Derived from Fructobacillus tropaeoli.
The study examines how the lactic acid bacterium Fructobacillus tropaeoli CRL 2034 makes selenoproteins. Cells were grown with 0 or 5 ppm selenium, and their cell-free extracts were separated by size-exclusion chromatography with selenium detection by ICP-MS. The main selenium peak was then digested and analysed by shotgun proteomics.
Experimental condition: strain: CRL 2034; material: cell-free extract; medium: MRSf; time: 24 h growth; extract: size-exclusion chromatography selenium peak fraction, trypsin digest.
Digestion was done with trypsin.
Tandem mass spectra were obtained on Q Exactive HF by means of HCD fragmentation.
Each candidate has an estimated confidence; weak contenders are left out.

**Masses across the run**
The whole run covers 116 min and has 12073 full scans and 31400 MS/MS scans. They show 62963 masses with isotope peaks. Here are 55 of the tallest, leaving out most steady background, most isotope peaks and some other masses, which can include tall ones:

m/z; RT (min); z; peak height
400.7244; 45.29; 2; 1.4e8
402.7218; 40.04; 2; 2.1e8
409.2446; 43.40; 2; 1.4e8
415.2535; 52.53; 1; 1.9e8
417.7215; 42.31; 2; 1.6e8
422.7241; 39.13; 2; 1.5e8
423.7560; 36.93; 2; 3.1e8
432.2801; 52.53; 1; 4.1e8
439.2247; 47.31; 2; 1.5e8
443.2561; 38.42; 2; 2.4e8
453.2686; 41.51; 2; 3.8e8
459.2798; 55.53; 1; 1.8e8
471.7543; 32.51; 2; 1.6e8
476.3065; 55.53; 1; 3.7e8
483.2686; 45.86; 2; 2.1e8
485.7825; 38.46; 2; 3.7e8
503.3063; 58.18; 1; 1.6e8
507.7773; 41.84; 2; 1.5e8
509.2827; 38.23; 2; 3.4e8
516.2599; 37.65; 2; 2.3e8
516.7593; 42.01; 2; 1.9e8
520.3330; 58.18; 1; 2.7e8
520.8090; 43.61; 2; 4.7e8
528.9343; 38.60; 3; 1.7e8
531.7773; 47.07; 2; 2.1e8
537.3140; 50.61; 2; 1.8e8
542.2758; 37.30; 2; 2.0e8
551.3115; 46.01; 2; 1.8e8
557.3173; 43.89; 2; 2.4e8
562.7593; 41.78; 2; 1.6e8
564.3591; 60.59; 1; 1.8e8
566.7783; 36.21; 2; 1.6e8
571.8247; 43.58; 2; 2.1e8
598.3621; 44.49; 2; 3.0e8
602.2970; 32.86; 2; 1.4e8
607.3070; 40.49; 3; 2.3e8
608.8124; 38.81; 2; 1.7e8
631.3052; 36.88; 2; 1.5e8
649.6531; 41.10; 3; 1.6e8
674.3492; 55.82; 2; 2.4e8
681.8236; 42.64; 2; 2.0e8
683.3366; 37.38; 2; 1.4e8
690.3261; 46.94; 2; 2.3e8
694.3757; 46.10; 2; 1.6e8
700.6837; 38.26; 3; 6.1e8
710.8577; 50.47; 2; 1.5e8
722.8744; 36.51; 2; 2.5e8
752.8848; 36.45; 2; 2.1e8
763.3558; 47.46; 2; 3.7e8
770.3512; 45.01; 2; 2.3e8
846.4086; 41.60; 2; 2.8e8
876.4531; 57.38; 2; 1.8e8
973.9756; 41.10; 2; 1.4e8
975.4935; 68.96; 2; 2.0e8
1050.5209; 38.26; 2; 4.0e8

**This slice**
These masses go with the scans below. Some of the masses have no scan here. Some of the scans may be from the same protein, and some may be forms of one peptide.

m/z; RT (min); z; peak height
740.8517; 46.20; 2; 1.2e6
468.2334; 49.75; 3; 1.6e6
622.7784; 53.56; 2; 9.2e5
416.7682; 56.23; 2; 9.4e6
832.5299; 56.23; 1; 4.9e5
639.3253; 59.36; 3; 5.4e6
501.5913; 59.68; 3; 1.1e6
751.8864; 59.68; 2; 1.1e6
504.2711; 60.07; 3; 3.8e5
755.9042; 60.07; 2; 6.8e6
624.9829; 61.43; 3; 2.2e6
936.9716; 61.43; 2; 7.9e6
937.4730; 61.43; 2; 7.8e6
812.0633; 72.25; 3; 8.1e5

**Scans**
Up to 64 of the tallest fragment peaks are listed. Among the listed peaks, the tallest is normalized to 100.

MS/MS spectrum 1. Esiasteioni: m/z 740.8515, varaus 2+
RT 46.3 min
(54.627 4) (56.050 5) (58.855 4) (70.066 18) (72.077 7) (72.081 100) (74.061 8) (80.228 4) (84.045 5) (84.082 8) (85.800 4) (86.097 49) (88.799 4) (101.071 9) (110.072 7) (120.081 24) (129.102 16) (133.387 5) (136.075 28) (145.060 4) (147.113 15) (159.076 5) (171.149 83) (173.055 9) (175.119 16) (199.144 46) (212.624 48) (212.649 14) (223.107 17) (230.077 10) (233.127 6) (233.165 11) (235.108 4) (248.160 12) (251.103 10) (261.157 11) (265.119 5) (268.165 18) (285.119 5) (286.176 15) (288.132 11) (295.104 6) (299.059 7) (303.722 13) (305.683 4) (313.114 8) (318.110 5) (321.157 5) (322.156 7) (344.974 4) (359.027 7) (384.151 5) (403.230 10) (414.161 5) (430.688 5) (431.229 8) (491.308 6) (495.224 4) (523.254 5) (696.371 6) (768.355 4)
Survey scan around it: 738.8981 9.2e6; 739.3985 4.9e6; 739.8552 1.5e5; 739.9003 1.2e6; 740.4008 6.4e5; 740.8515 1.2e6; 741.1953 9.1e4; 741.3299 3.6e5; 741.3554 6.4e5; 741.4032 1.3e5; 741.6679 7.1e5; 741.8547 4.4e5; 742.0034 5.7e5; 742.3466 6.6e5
Matched peaks:
147.113 → y1
261.157 → y2
523.254 → y4
768.355 → y7
199.144 → b2
286.176 → b3
129.102 → y1-H2O
268.165 → b3-H2O
431.229 → b4-H2O
171.149 → a2
159.076 → int TG
223.107 → int SY-CO
251.103 → int SY
265.119 → int YT
72.081 → Imm-V
74.061 → Imm-T
84.082 → Imm-K-NH3
120.081 → Imm-F
136.075 → Imm-Y
ID: VVSYYTGTSDFNK (prob. 0.99)
Source protein: ABC-type transport system for multi-copper enzyme maturation, permease component (FTRO_0070220, A0A3F3H0L4)

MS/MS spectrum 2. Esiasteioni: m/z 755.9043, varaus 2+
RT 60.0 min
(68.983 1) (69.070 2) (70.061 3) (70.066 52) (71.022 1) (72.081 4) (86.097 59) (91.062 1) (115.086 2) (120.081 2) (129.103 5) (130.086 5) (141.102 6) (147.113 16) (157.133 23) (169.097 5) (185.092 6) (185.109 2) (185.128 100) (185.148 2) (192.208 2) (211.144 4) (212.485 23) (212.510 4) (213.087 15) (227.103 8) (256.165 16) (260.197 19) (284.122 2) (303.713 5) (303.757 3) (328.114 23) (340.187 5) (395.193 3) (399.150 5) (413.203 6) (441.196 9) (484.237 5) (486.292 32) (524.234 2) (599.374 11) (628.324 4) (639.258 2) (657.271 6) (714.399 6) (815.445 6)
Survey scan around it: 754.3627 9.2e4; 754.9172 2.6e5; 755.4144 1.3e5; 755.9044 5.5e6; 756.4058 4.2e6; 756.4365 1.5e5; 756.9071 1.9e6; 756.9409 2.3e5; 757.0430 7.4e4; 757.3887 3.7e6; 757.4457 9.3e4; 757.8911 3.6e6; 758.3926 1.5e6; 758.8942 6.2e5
Matched peaks:
147.113 → y1
260.197 → y2
486.292 → y4
599.374 → y5
714.399 → y6
815.445 → y7
628.324 → y11++
185.128 → b2
256.165 → b3
129.103 → y1-H2O
130.086 → y1-NH3
157.133 → a2
141.102 → int AP-CO
169.097 → int AP
185.092 → int PD-CO
211.144 → int LP
213.087 → int PD
227.103 → int PE
284.122 → int APD
328.114 → int PDD
340.187 → int LPE
399.150 → int APDD
441.196 → int PDDL
657.271 → int PDDLTD
70.066 → Imm-P
86.097 → Imm-L/I
ID: IAAPDDLTDLPEIK (prob. 0.99)
Source protein: Acetyl esterase/lipase (Aes) (R53137_KAKDMLNK_00998, A0ABN9YVU1)

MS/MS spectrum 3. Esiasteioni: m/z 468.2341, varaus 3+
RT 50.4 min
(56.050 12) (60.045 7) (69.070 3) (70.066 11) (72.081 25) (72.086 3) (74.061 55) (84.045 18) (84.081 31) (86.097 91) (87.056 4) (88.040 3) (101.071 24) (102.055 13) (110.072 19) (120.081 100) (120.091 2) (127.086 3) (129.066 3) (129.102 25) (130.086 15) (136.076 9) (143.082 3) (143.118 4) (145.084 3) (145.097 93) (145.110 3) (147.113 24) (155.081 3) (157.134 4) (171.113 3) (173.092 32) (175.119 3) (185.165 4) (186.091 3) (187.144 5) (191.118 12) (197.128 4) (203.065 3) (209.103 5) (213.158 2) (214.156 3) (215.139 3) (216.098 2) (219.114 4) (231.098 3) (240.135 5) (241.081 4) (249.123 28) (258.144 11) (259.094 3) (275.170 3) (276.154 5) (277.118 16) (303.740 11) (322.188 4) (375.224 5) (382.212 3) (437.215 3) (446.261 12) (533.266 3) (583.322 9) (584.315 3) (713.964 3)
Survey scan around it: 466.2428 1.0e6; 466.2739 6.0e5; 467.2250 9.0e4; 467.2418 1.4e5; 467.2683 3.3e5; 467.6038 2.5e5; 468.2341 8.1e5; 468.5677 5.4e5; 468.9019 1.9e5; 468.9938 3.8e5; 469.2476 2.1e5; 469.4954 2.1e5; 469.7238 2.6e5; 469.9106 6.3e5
Matched peaks:
147.113 → y1
74.061 → y1++
276.154 → y2
375.224 → y3
446.261 → y4
583.322 → y5
173.092 → b2
129.102 → y1-H2O
130.086 → y1-NH3
258.144 → y2-H2O
533.266 → y9-H2O++
155.081 → b2-H2O
145.097 → a2
143.118 → int AV-CO
171.113 → int AV
191.118 → int AF-CO
209.103 → int HA
219.114 → int AF
231.098 → int EE-CO
241.081 → int EE-H2O
249.123 → int FE-CO
259.094 → int EE
277.118 → int FE
322.188 → int LHA
437.215 → int HAVE
72.081 → Imm-V
84.045 → Imm-E-H2O
84.081 → Imm-K-NH3
86.097 → Imm-L/I
102.055 → Imm-E
110.072 → Imm-H
120.081 → Imm-F
ID: TAFEEELHAVEK (prob. 0.98)
Source protein: bis(5'-nucleosyl)-tetraphosphatase (symmetrical) (FTRO_0060270, A0A3F3H090)

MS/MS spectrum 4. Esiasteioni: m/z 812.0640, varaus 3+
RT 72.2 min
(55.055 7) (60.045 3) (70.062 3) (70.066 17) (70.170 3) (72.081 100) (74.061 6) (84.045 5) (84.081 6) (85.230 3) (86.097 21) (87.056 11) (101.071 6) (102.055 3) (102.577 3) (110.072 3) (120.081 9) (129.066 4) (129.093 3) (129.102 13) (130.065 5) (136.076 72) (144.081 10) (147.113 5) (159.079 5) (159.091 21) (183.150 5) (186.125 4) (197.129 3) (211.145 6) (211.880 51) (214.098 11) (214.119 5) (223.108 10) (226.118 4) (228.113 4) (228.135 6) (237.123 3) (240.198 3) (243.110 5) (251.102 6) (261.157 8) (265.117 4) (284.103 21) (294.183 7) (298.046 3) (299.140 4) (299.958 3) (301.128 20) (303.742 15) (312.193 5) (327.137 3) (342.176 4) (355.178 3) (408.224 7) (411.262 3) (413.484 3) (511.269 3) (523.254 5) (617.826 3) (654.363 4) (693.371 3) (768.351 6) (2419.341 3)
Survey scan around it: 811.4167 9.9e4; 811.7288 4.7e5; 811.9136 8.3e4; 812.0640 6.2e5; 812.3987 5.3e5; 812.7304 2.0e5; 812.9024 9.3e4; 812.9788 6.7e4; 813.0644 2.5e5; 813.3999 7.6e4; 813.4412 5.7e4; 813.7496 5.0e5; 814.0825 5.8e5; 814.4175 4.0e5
Matched peaks:
147.113 → y1
74.061 → y1++
261.157 → y2
408.224 → y3
523.254 → y4
768.351 → y7
301.128 → b2
511.269 → b4
129.102 → y1-H2O
284.103 → b2-NH3
693.371 → b6-H2O
159.079 → int TG
183.150 → int PL-CO
186.125 → int NV-CO
211.145 → int PL
214.119 → int NV
223.108 → int SY-CO
228.135 → int VQ
243.110 → int QN
251.102 → int SY
294.183 → int PLT-H2O
299.140 → int YY-CO
312.193 → int PLT
327.137 → int YY
342.176 → int VQN
411.262 → int PLTV
60.045 → Imm-S
70.066 → Imm-P
72.081 → Imm-V
84.045 → Imm-Q-NH3
84.081 → Imm-K-NH3
86.097 → Imm-L/I
87.056 → Imm-N
101.071 → Imm-Q
120.081 → Imm-F
136.076 → Imm-Y
159.091 → Imm-W
ID: WNPLTVQNVVSYYTGTSDFNK with an M+1 precursor (prob. 0.90)
Source protein: ABC-type transport system for multi-copper enzyme maturation, permease component (FTRO_0070220, A0A3F3H0L4)

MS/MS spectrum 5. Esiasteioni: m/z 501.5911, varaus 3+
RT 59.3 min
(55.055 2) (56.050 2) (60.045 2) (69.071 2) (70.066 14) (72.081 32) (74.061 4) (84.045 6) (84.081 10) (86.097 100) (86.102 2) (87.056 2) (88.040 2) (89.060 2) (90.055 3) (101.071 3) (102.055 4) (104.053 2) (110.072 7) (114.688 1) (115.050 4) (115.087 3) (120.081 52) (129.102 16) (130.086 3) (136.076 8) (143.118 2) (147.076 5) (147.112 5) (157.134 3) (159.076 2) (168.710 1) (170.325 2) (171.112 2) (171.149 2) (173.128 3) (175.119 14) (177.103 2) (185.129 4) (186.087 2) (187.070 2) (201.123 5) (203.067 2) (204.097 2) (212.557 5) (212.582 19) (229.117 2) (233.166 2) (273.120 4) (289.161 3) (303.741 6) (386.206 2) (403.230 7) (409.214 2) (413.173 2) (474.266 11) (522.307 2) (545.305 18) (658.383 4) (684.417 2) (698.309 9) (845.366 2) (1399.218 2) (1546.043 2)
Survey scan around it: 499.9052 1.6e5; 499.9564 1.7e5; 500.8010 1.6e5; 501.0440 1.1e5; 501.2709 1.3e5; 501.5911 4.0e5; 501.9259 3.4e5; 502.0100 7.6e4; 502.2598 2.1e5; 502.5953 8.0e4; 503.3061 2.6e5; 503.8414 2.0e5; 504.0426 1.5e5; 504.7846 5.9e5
Matched peaks:
175.119 → y1
403.230 → y3
474.266 → y4
545.305 → y5
658.383 → y6
698.309 → b6
845.366 → b7
273.120 → y2-NH3
386.206 → y3-NH3
102.055 → a1
157.134 → int LA-CO
185.129 → int LA
201.123 → int ID-CO
229.117 → int ID
70.066 → Imm-P
84.045 → Imm-E-H2O
86.097 → Imm-L/I
88.040 → Imm-D
120.081 → Imm-F
ID: ERPAEDFLAAIDR (prob. 0.99)
Source protein: bis(5'-nucleosyl)-tetraphosphatase (symmetrical) (FTRO_0060270, A0A3F3H090)

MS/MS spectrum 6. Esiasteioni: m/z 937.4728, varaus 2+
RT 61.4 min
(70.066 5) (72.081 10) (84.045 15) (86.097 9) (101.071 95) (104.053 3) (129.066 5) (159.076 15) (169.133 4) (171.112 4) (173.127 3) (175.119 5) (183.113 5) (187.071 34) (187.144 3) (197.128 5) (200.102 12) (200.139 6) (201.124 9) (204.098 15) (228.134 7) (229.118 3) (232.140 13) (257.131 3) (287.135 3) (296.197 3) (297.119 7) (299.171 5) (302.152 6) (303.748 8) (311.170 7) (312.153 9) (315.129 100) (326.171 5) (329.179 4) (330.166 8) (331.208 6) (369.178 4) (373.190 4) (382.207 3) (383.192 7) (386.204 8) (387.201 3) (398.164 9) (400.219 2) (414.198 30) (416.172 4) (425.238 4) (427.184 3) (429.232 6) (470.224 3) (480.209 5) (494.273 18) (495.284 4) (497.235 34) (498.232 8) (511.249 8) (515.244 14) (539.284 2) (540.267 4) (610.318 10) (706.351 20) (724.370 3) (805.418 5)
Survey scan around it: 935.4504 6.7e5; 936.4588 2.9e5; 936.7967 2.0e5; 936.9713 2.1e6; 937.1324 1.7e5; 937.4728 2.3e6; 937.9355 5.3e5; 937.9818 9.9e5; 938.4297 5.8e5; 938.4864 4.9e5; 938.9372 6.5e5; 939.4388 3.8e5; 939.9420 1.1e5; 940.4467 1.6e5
Matched peaks:
175.119 → y1
232.140 → y2
331.208 → y3
494.273 → y4
706.351 → y6
805.418 → y7
187.071 → b2
315.129 → b3
414.198 → b4
515.244 → b5
297.119 → b3-H2O
497.235 → b5-H2O
610.318 → b6-H2O
159.076 → a2
287.135 → a3
386.204 → a4
169.133 → int PV-CO
173.127 → int VT-CO
183.113 → int VT-H2O
197.128 → int PV
200.102 → int AQ
200.139 → int QV-CO
201.124 → int VT
228.134 → int QV
229.118 → int ID
299.171 → int AQV
311.170 → int QVT-H2O
312.153 → int DPV
326.171 → int IDP
329.179 → int QVT
330.166 → int TID
400.219 → int AQVT
425.238 → int IDPV
429.232 → int VTID
70.066 → Imm-P
72.081 → Imm-V
84.045 → Imm-E-H2O
86.097 → Imm-L/I
101.071 → Imm-Q
ID: DAQVTIDPVEVPDYVGR with an M+1 precursor (prob. 0.99)
Source protein: Acetyl esterase/lipase (Aes) (R53137_KAKDMLNK_00998, A0ABN9YVU1)

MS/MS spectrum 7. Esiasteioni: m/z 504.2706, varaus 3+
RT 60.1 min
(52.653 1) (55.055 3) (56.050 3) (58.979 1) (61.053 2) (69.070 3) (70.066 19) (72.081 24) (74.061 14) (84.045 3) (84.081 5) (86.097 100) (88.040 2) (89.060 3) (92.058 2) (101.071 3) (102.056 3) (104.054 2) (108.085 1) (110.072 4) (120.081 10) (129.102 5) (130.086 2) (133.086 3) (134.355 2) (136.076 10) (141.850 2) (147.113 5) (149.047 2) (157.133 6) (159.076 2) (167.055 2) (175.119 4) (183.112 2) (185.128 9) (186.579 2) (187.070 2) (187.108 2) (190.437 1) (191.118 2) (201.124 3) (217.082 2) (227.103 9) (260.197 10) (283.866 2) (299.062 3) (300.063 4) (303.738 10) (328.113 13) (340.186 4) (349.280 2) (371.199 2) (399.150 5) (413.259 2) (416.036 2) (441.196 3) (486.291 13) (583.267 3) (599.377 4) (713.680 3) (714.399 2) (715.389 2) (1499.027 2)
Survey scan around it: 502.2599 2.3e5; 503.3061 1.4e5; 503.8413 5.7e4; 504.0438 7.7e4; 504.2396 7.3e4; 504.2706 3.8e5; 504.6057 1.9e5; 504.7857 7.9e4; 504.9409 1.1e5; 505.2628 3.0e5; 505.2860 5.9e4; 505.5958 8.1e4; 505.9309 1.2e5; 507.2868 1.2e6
The same neutral mass as scan 2, at another charge and at about the same time. The peaks in common include that scan's b2, y1, y2, y4, y5 and y6.
Matched peaks:
147.113 → y1
74.061 → y1++
260.197 → y2
486.291 → y4
599.377 → y5
714.399 → y6
185.128 → b2
583.267 → b6
129.102 → y1-H2O
130.086 → y1-NH3
157.133 → a2
217.082 → int TD
227.103 → int PE
328.113 → int PDD
340.186 → int LPE
399.150 → int APDD
441.196 → int PDDL
70.066 → Imm-P
84.045 → Imm-E-H2O
84.081 → Imm-K-NH3
86.097 → Imm-L/I
88.040 → Imm-D
102.056 → Imm-E
ID: IAAPDDLTDLPEIK (prob. 0.99)
Source protein: Acetyl esterase/lipase (Aes) (R53137_KAKDMLNK_00998, A0ABN9YVU1)

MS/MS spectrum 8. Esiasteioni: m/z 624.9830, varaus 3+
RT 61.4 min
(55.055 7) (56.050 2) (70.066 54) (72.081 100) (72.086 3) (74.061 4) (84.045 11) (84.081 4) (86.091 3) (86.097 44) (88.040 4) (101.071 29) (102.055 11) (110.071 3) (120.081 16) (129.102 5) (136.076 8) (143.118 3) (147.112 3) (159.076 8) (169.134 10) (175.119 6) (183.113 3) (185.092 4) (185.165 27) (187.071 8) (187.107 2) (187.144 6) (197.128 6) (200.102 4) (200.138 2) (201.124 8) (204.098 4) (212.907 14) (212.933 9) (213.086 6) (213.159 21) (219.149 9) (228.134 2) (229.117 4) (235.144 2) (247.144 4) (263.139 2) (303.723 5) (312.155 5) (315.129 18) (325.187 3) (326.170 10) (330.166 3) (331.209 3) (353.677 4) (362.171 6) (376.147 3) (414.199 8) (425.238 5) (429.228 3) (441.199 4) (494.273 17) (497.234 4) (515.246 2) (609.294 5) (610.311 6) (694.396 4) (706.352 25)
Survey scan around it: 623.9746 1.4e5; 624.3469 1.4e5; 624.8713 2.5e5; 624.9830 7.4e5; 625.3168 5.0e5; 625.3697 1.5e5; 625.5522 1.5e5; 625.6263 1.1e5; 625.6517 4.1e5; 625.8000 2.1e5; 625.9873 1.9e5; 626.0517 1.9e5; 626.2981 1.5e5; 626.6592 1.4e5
Matched peaks:
175.119 → y1
331.209 → y3
494.273 → y4
609.294 → y5
706.352 → y6
353.677 → y6++
187.071 → b2
315.129 → b3
414.199 → b4
515.246 → b5
497.234 → b5-H2O
88.040 → a1
159.076 → a2
169.134 → int PV-CO
183.113 → int VT-H2O
185.092 → int DP-CO
197.128 → int PV
200.102 → int AQ
200.138 → int QV-CO
201.124 → int VT
213.086 → int DP
228.134 → int QV
229.117 → int ID
235.144 → int YV-CO
263.139 → int YV
312.155 → int DPV
326.170 → int IDP
330.166 → int TID
376.147 → int PDY
425.238 → int IDPV
441.199 → int DPVE
70.066 → Imm-P
72.081 → Imm-V
74.061 → Imm-T
84.045 → Imm-E-H2O
86.097 → Imm-L/I
101.071 → Imm-Q
102.055 → Imm-E
136.076 → Imm-Y
ID: DAQVTIDPVEVPDYVGR (prob. 0.99)
Source protein: Acetyl esterase/lipase (Aes) (R53137_KAKDMLNK_00998, A0ABN9YVU1)

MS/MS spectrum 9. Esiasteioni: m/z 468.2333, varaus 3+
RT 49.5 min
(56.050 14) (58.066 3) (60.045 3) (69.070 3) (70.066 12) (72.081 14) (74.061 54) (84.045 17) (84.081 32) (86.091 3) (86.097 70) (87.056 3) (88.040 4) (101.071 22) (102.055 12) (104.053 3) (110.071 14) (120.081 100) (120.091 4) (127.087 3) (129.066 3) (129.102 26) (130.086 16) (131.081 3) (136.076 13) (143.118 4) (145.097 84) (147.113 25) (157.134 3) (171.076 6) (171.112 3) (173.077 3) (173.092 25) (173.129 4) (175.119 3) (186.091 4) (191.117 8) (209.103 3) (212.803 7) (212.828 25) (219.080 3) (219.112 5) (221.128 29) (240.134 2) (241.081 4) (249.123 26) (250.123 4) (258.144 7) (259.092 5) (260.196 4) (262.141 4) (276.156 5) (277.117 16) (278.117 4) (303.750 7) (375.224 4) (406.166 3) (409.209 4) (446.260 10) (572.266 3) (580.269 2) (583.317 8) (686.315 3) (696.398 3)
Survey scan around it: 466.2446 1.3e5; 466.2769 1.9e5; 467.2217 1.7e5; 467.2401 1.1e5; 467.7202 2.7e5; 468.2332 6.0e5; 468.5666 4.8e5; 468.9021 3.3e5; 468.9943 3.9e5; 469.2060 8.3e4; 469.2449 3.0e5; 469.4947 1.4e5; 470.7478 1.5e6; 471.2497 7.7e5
The same precursor as scan 3. Shared peaks include that scan's b2, y1, y1++, y2, y3, y4 and y5.
Matched peaks:
147.113 → y1
74.061 → y1++
276.156 → y2
375.224 → y3
446.260 → y4
583.317 → y5
696.398 → y6
173.092 → b2
129.102 → y1-H2O
130.086 → y1-NH3
258.144 → y2-H2O
145.097 → a2
143.118 → int AV-CO
171.112 → int AV
191.117 → int AF-CO
209.103 → int HA
219.112 → int AF
241.081 → int EE-H2O
249.123 → int FE-CO
259.092 → int EE
277.117 → int FE
72.081 → Imm-V
84.045 → Imm-E-H2O
84.081 → Imm-K-NH3
86.097 → Imm-L/I
102.055 → Imm-E
110.071 → Imm-H
120.081 → Imm-F
ID: TAFEEELHAVEK (prob. 0.99)
Source protein: bis(5'-nucleosyl)-tetraphosphatase (symmetrical) (FTRO_0060270, A0A3F3H090)

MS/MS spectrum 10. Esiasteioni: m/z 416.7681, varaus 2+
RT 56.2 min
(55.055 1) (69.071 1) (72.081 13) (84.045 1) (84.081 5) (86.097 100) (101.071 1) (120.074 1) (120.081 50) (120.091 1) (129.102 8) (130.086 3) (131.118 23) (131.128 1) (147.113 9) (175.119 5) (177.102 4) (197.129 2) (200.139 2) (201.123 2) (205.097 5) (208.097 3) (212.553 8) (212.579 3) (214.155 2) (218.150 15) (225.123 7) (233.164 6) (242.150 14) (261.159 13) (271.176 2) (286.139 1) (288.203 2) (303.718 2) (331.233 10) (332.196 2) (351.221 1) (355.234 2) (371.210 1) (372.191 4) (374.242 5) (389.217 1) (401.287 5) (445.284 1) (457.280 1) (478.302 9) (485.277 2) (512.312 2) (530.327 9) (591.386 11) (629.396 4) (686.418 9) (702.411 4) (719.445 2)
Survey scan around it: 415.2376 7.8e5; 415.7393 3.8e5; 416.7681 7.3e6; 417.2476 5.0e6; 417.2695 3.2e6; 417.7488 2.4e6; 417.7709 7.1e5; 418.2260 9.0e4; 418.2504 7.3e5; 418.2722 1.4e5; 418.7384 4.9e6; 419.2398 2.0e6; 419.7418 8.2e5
Matched peaks:
147.113 → y1
218.150 → y2
331.233 → y3
478.302 → y4
591.386 → y5
719.445 → y6
242.150 → b2
355.234 → b3
686.418 → b6
129.102 → y1-H2O
130.086 → y1-NH3
200.139 → y2-H2O
201.123 → y2-NH3
702.411 → y6-NH3
225.123 → b2-NH3
485.277 → b4-NH3
214.155 → a2
233.164 → int IF-CO
261.159 → int IF
332.196 → int FLA
374.242 → int IFL
389.217 → int QIF
84.045 → Imm-Q-NH3
84.081 → Imm-K-NH3
86.097 → Imm-L/I
101.071 → Imm-Q
120.081 → Imm-F
ID: LQIFLAK (prob. 0.99)
Source protein: ABC-type transport system for multi-copper enzyme maturation, permease component (FTRO_0070220, A0A3F3H0L4)

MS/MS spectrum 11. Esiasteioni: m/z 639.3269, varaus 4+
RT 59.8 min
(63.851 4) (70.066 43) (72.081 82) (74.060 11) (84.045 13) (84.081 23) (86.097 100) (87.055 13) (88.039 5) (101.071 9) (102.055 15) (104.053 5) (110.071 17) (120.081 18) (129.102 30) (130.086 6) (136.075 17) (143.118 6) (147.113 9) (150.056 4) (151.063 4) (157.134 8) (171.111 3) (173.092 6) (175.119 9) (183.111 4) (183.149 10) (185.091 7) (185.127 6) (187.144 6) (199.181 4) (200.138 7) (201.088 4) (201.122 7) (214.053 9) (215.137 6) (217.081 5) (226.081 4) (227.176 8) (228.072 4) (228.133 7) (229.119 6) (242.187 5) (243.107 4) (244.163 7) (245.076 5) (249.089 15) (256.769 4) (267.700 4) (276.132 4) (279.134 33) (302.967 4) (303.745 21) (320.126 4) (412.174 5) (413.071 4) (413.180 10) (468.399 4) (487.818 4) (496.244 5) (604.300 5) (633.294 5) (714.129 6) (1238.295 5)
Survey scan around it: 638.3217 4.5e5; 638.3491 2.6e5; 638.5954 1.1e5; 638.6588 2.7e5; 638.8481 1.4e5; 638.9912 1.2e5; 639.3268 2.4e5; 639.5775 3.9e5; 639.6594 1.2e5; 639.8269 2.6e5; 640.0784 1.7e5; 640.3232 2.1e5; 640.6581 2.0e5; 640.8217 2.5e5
Matched peaks:
147.113 → y1
74.060 → y1++
496.244 → y4
633.294 → y5
242.187 → b2
129.102 → y1-H2O
130.086 → y1-NH3
200.138 → y2-H2O
201.122 → y2-NH3
72.081 → Imm-V
84.045 → Imm-E-H2O
84.081 → Imm-K-NH3
86.097 → Imm-L/I
87.055 → Imm-N
88.039 → Imm-D
101.071 → Imm-Q
102.055 → Imm-E
110.071 → Imm-H
136.075 → Imm-Y
ID: KLAQENGVDENQAALAGLVHDYAK (prob. 0.55)
Source protein: bis(5'-nucleosyl)-tetraphosphatase (symmetrical) (FTRO_0060270, A0A3F3H090), if the peptide is right

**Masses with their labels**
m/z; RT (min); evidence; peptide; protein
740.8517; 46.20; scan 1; VVSYYTGTSDFNK; ABC-type transport system for multi-copper enzyme maturation, permease component (A0A3F3H0L4)
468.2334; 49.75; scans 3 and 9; TAFEEELHAVEK; bis(5'-nucleosyl)-tetraphosphatase (symmetrical) (A0A3F3H090)
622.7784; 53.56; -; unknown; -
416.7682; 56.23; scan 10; LQIFLAK; ABC-type transport system for multi-copper enzyme maturation, permease component (A0A3F3H0L4)
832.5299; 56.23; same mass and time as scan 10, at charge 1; LQIFLAK; ABC-type transport system for multi-copper enzyme maturation, permease component (A0A3F3H0L4)
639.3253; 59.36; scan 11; KLAQENGVDENQAALAGLVHDYAK (uncertain); bis(5'-nucleosyl)-tetraphosphatase (symmetrical) (A0A3F3H090), if the peptide is right
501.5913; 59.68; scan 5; ERPAEDFLAAIDR; bis(5'-nucleosyl)-tetraphosphatase (symmetrical) (A0A3F3H090)
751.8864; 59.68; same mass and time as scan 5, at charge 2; ERPAEDFLAAIDR; bis(5'-nucleosyl)-tetraphosphatase (symmetrical) (A0A3F3H090)
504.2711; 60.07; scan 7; IAAPDDLTDLPEIK; Acetyl esterase/lipase (Aes) (A0ABN9YVU1)
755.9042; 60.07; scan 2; IAAPDDLTDLPEIK; Acetyl esterase/lipase (Aes) (A0ABN9YVU1)
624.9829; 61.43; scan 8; DAQVTIDPVEVPDYVGR; Acetyl esterase/lipase (Aes) (A0ABN9YVU1)
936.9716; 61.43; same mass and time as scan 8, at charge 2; DAQVTIDPVEVPDYVGR; Acetyl esterase/lipase (Aes) (A0ABN9YVU1)
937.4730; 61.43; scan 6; DAQVTIDPVEVPDYVGR with an M+1 precursor; Acetyl esterase/lipase (Aes) (A0ABN9YVU1)
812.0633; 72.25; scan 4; WNPLTVQNVVSYYTGTSDFNK with an M+1 precursor; ABC-type transport system for multi-copper enzyme maturation, permease component (A0A3F3H0L4)

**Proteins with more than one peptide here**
- Scans 1, 4 and 10: 3 peptides of ABC-type transport system for multi-copper enzyme maturation, permease component (FTRO_0070220, A0A3F3H0L4). These scans cover residues 88-94 and 205-225 of its 262 residues.
- Scans 2, 6, 7 and 8: 2 peptides of Acetyl esterase/lipase (Aes) (R53137_KAKDMLNK_00998, A0ABN9YVU1). These scans cover residues 5-21 and 152-165 of its 297 residues.
- Scans 3, 5 and 9: 2 peptides of bis(5'-nucleosyl)-tetraphosphatase (symmetrical) (FTRO_0060270, A0A3F3H090). These scans cover residues 2-13 and 60-72 of its 194 residues. Scan 11 may belong here too.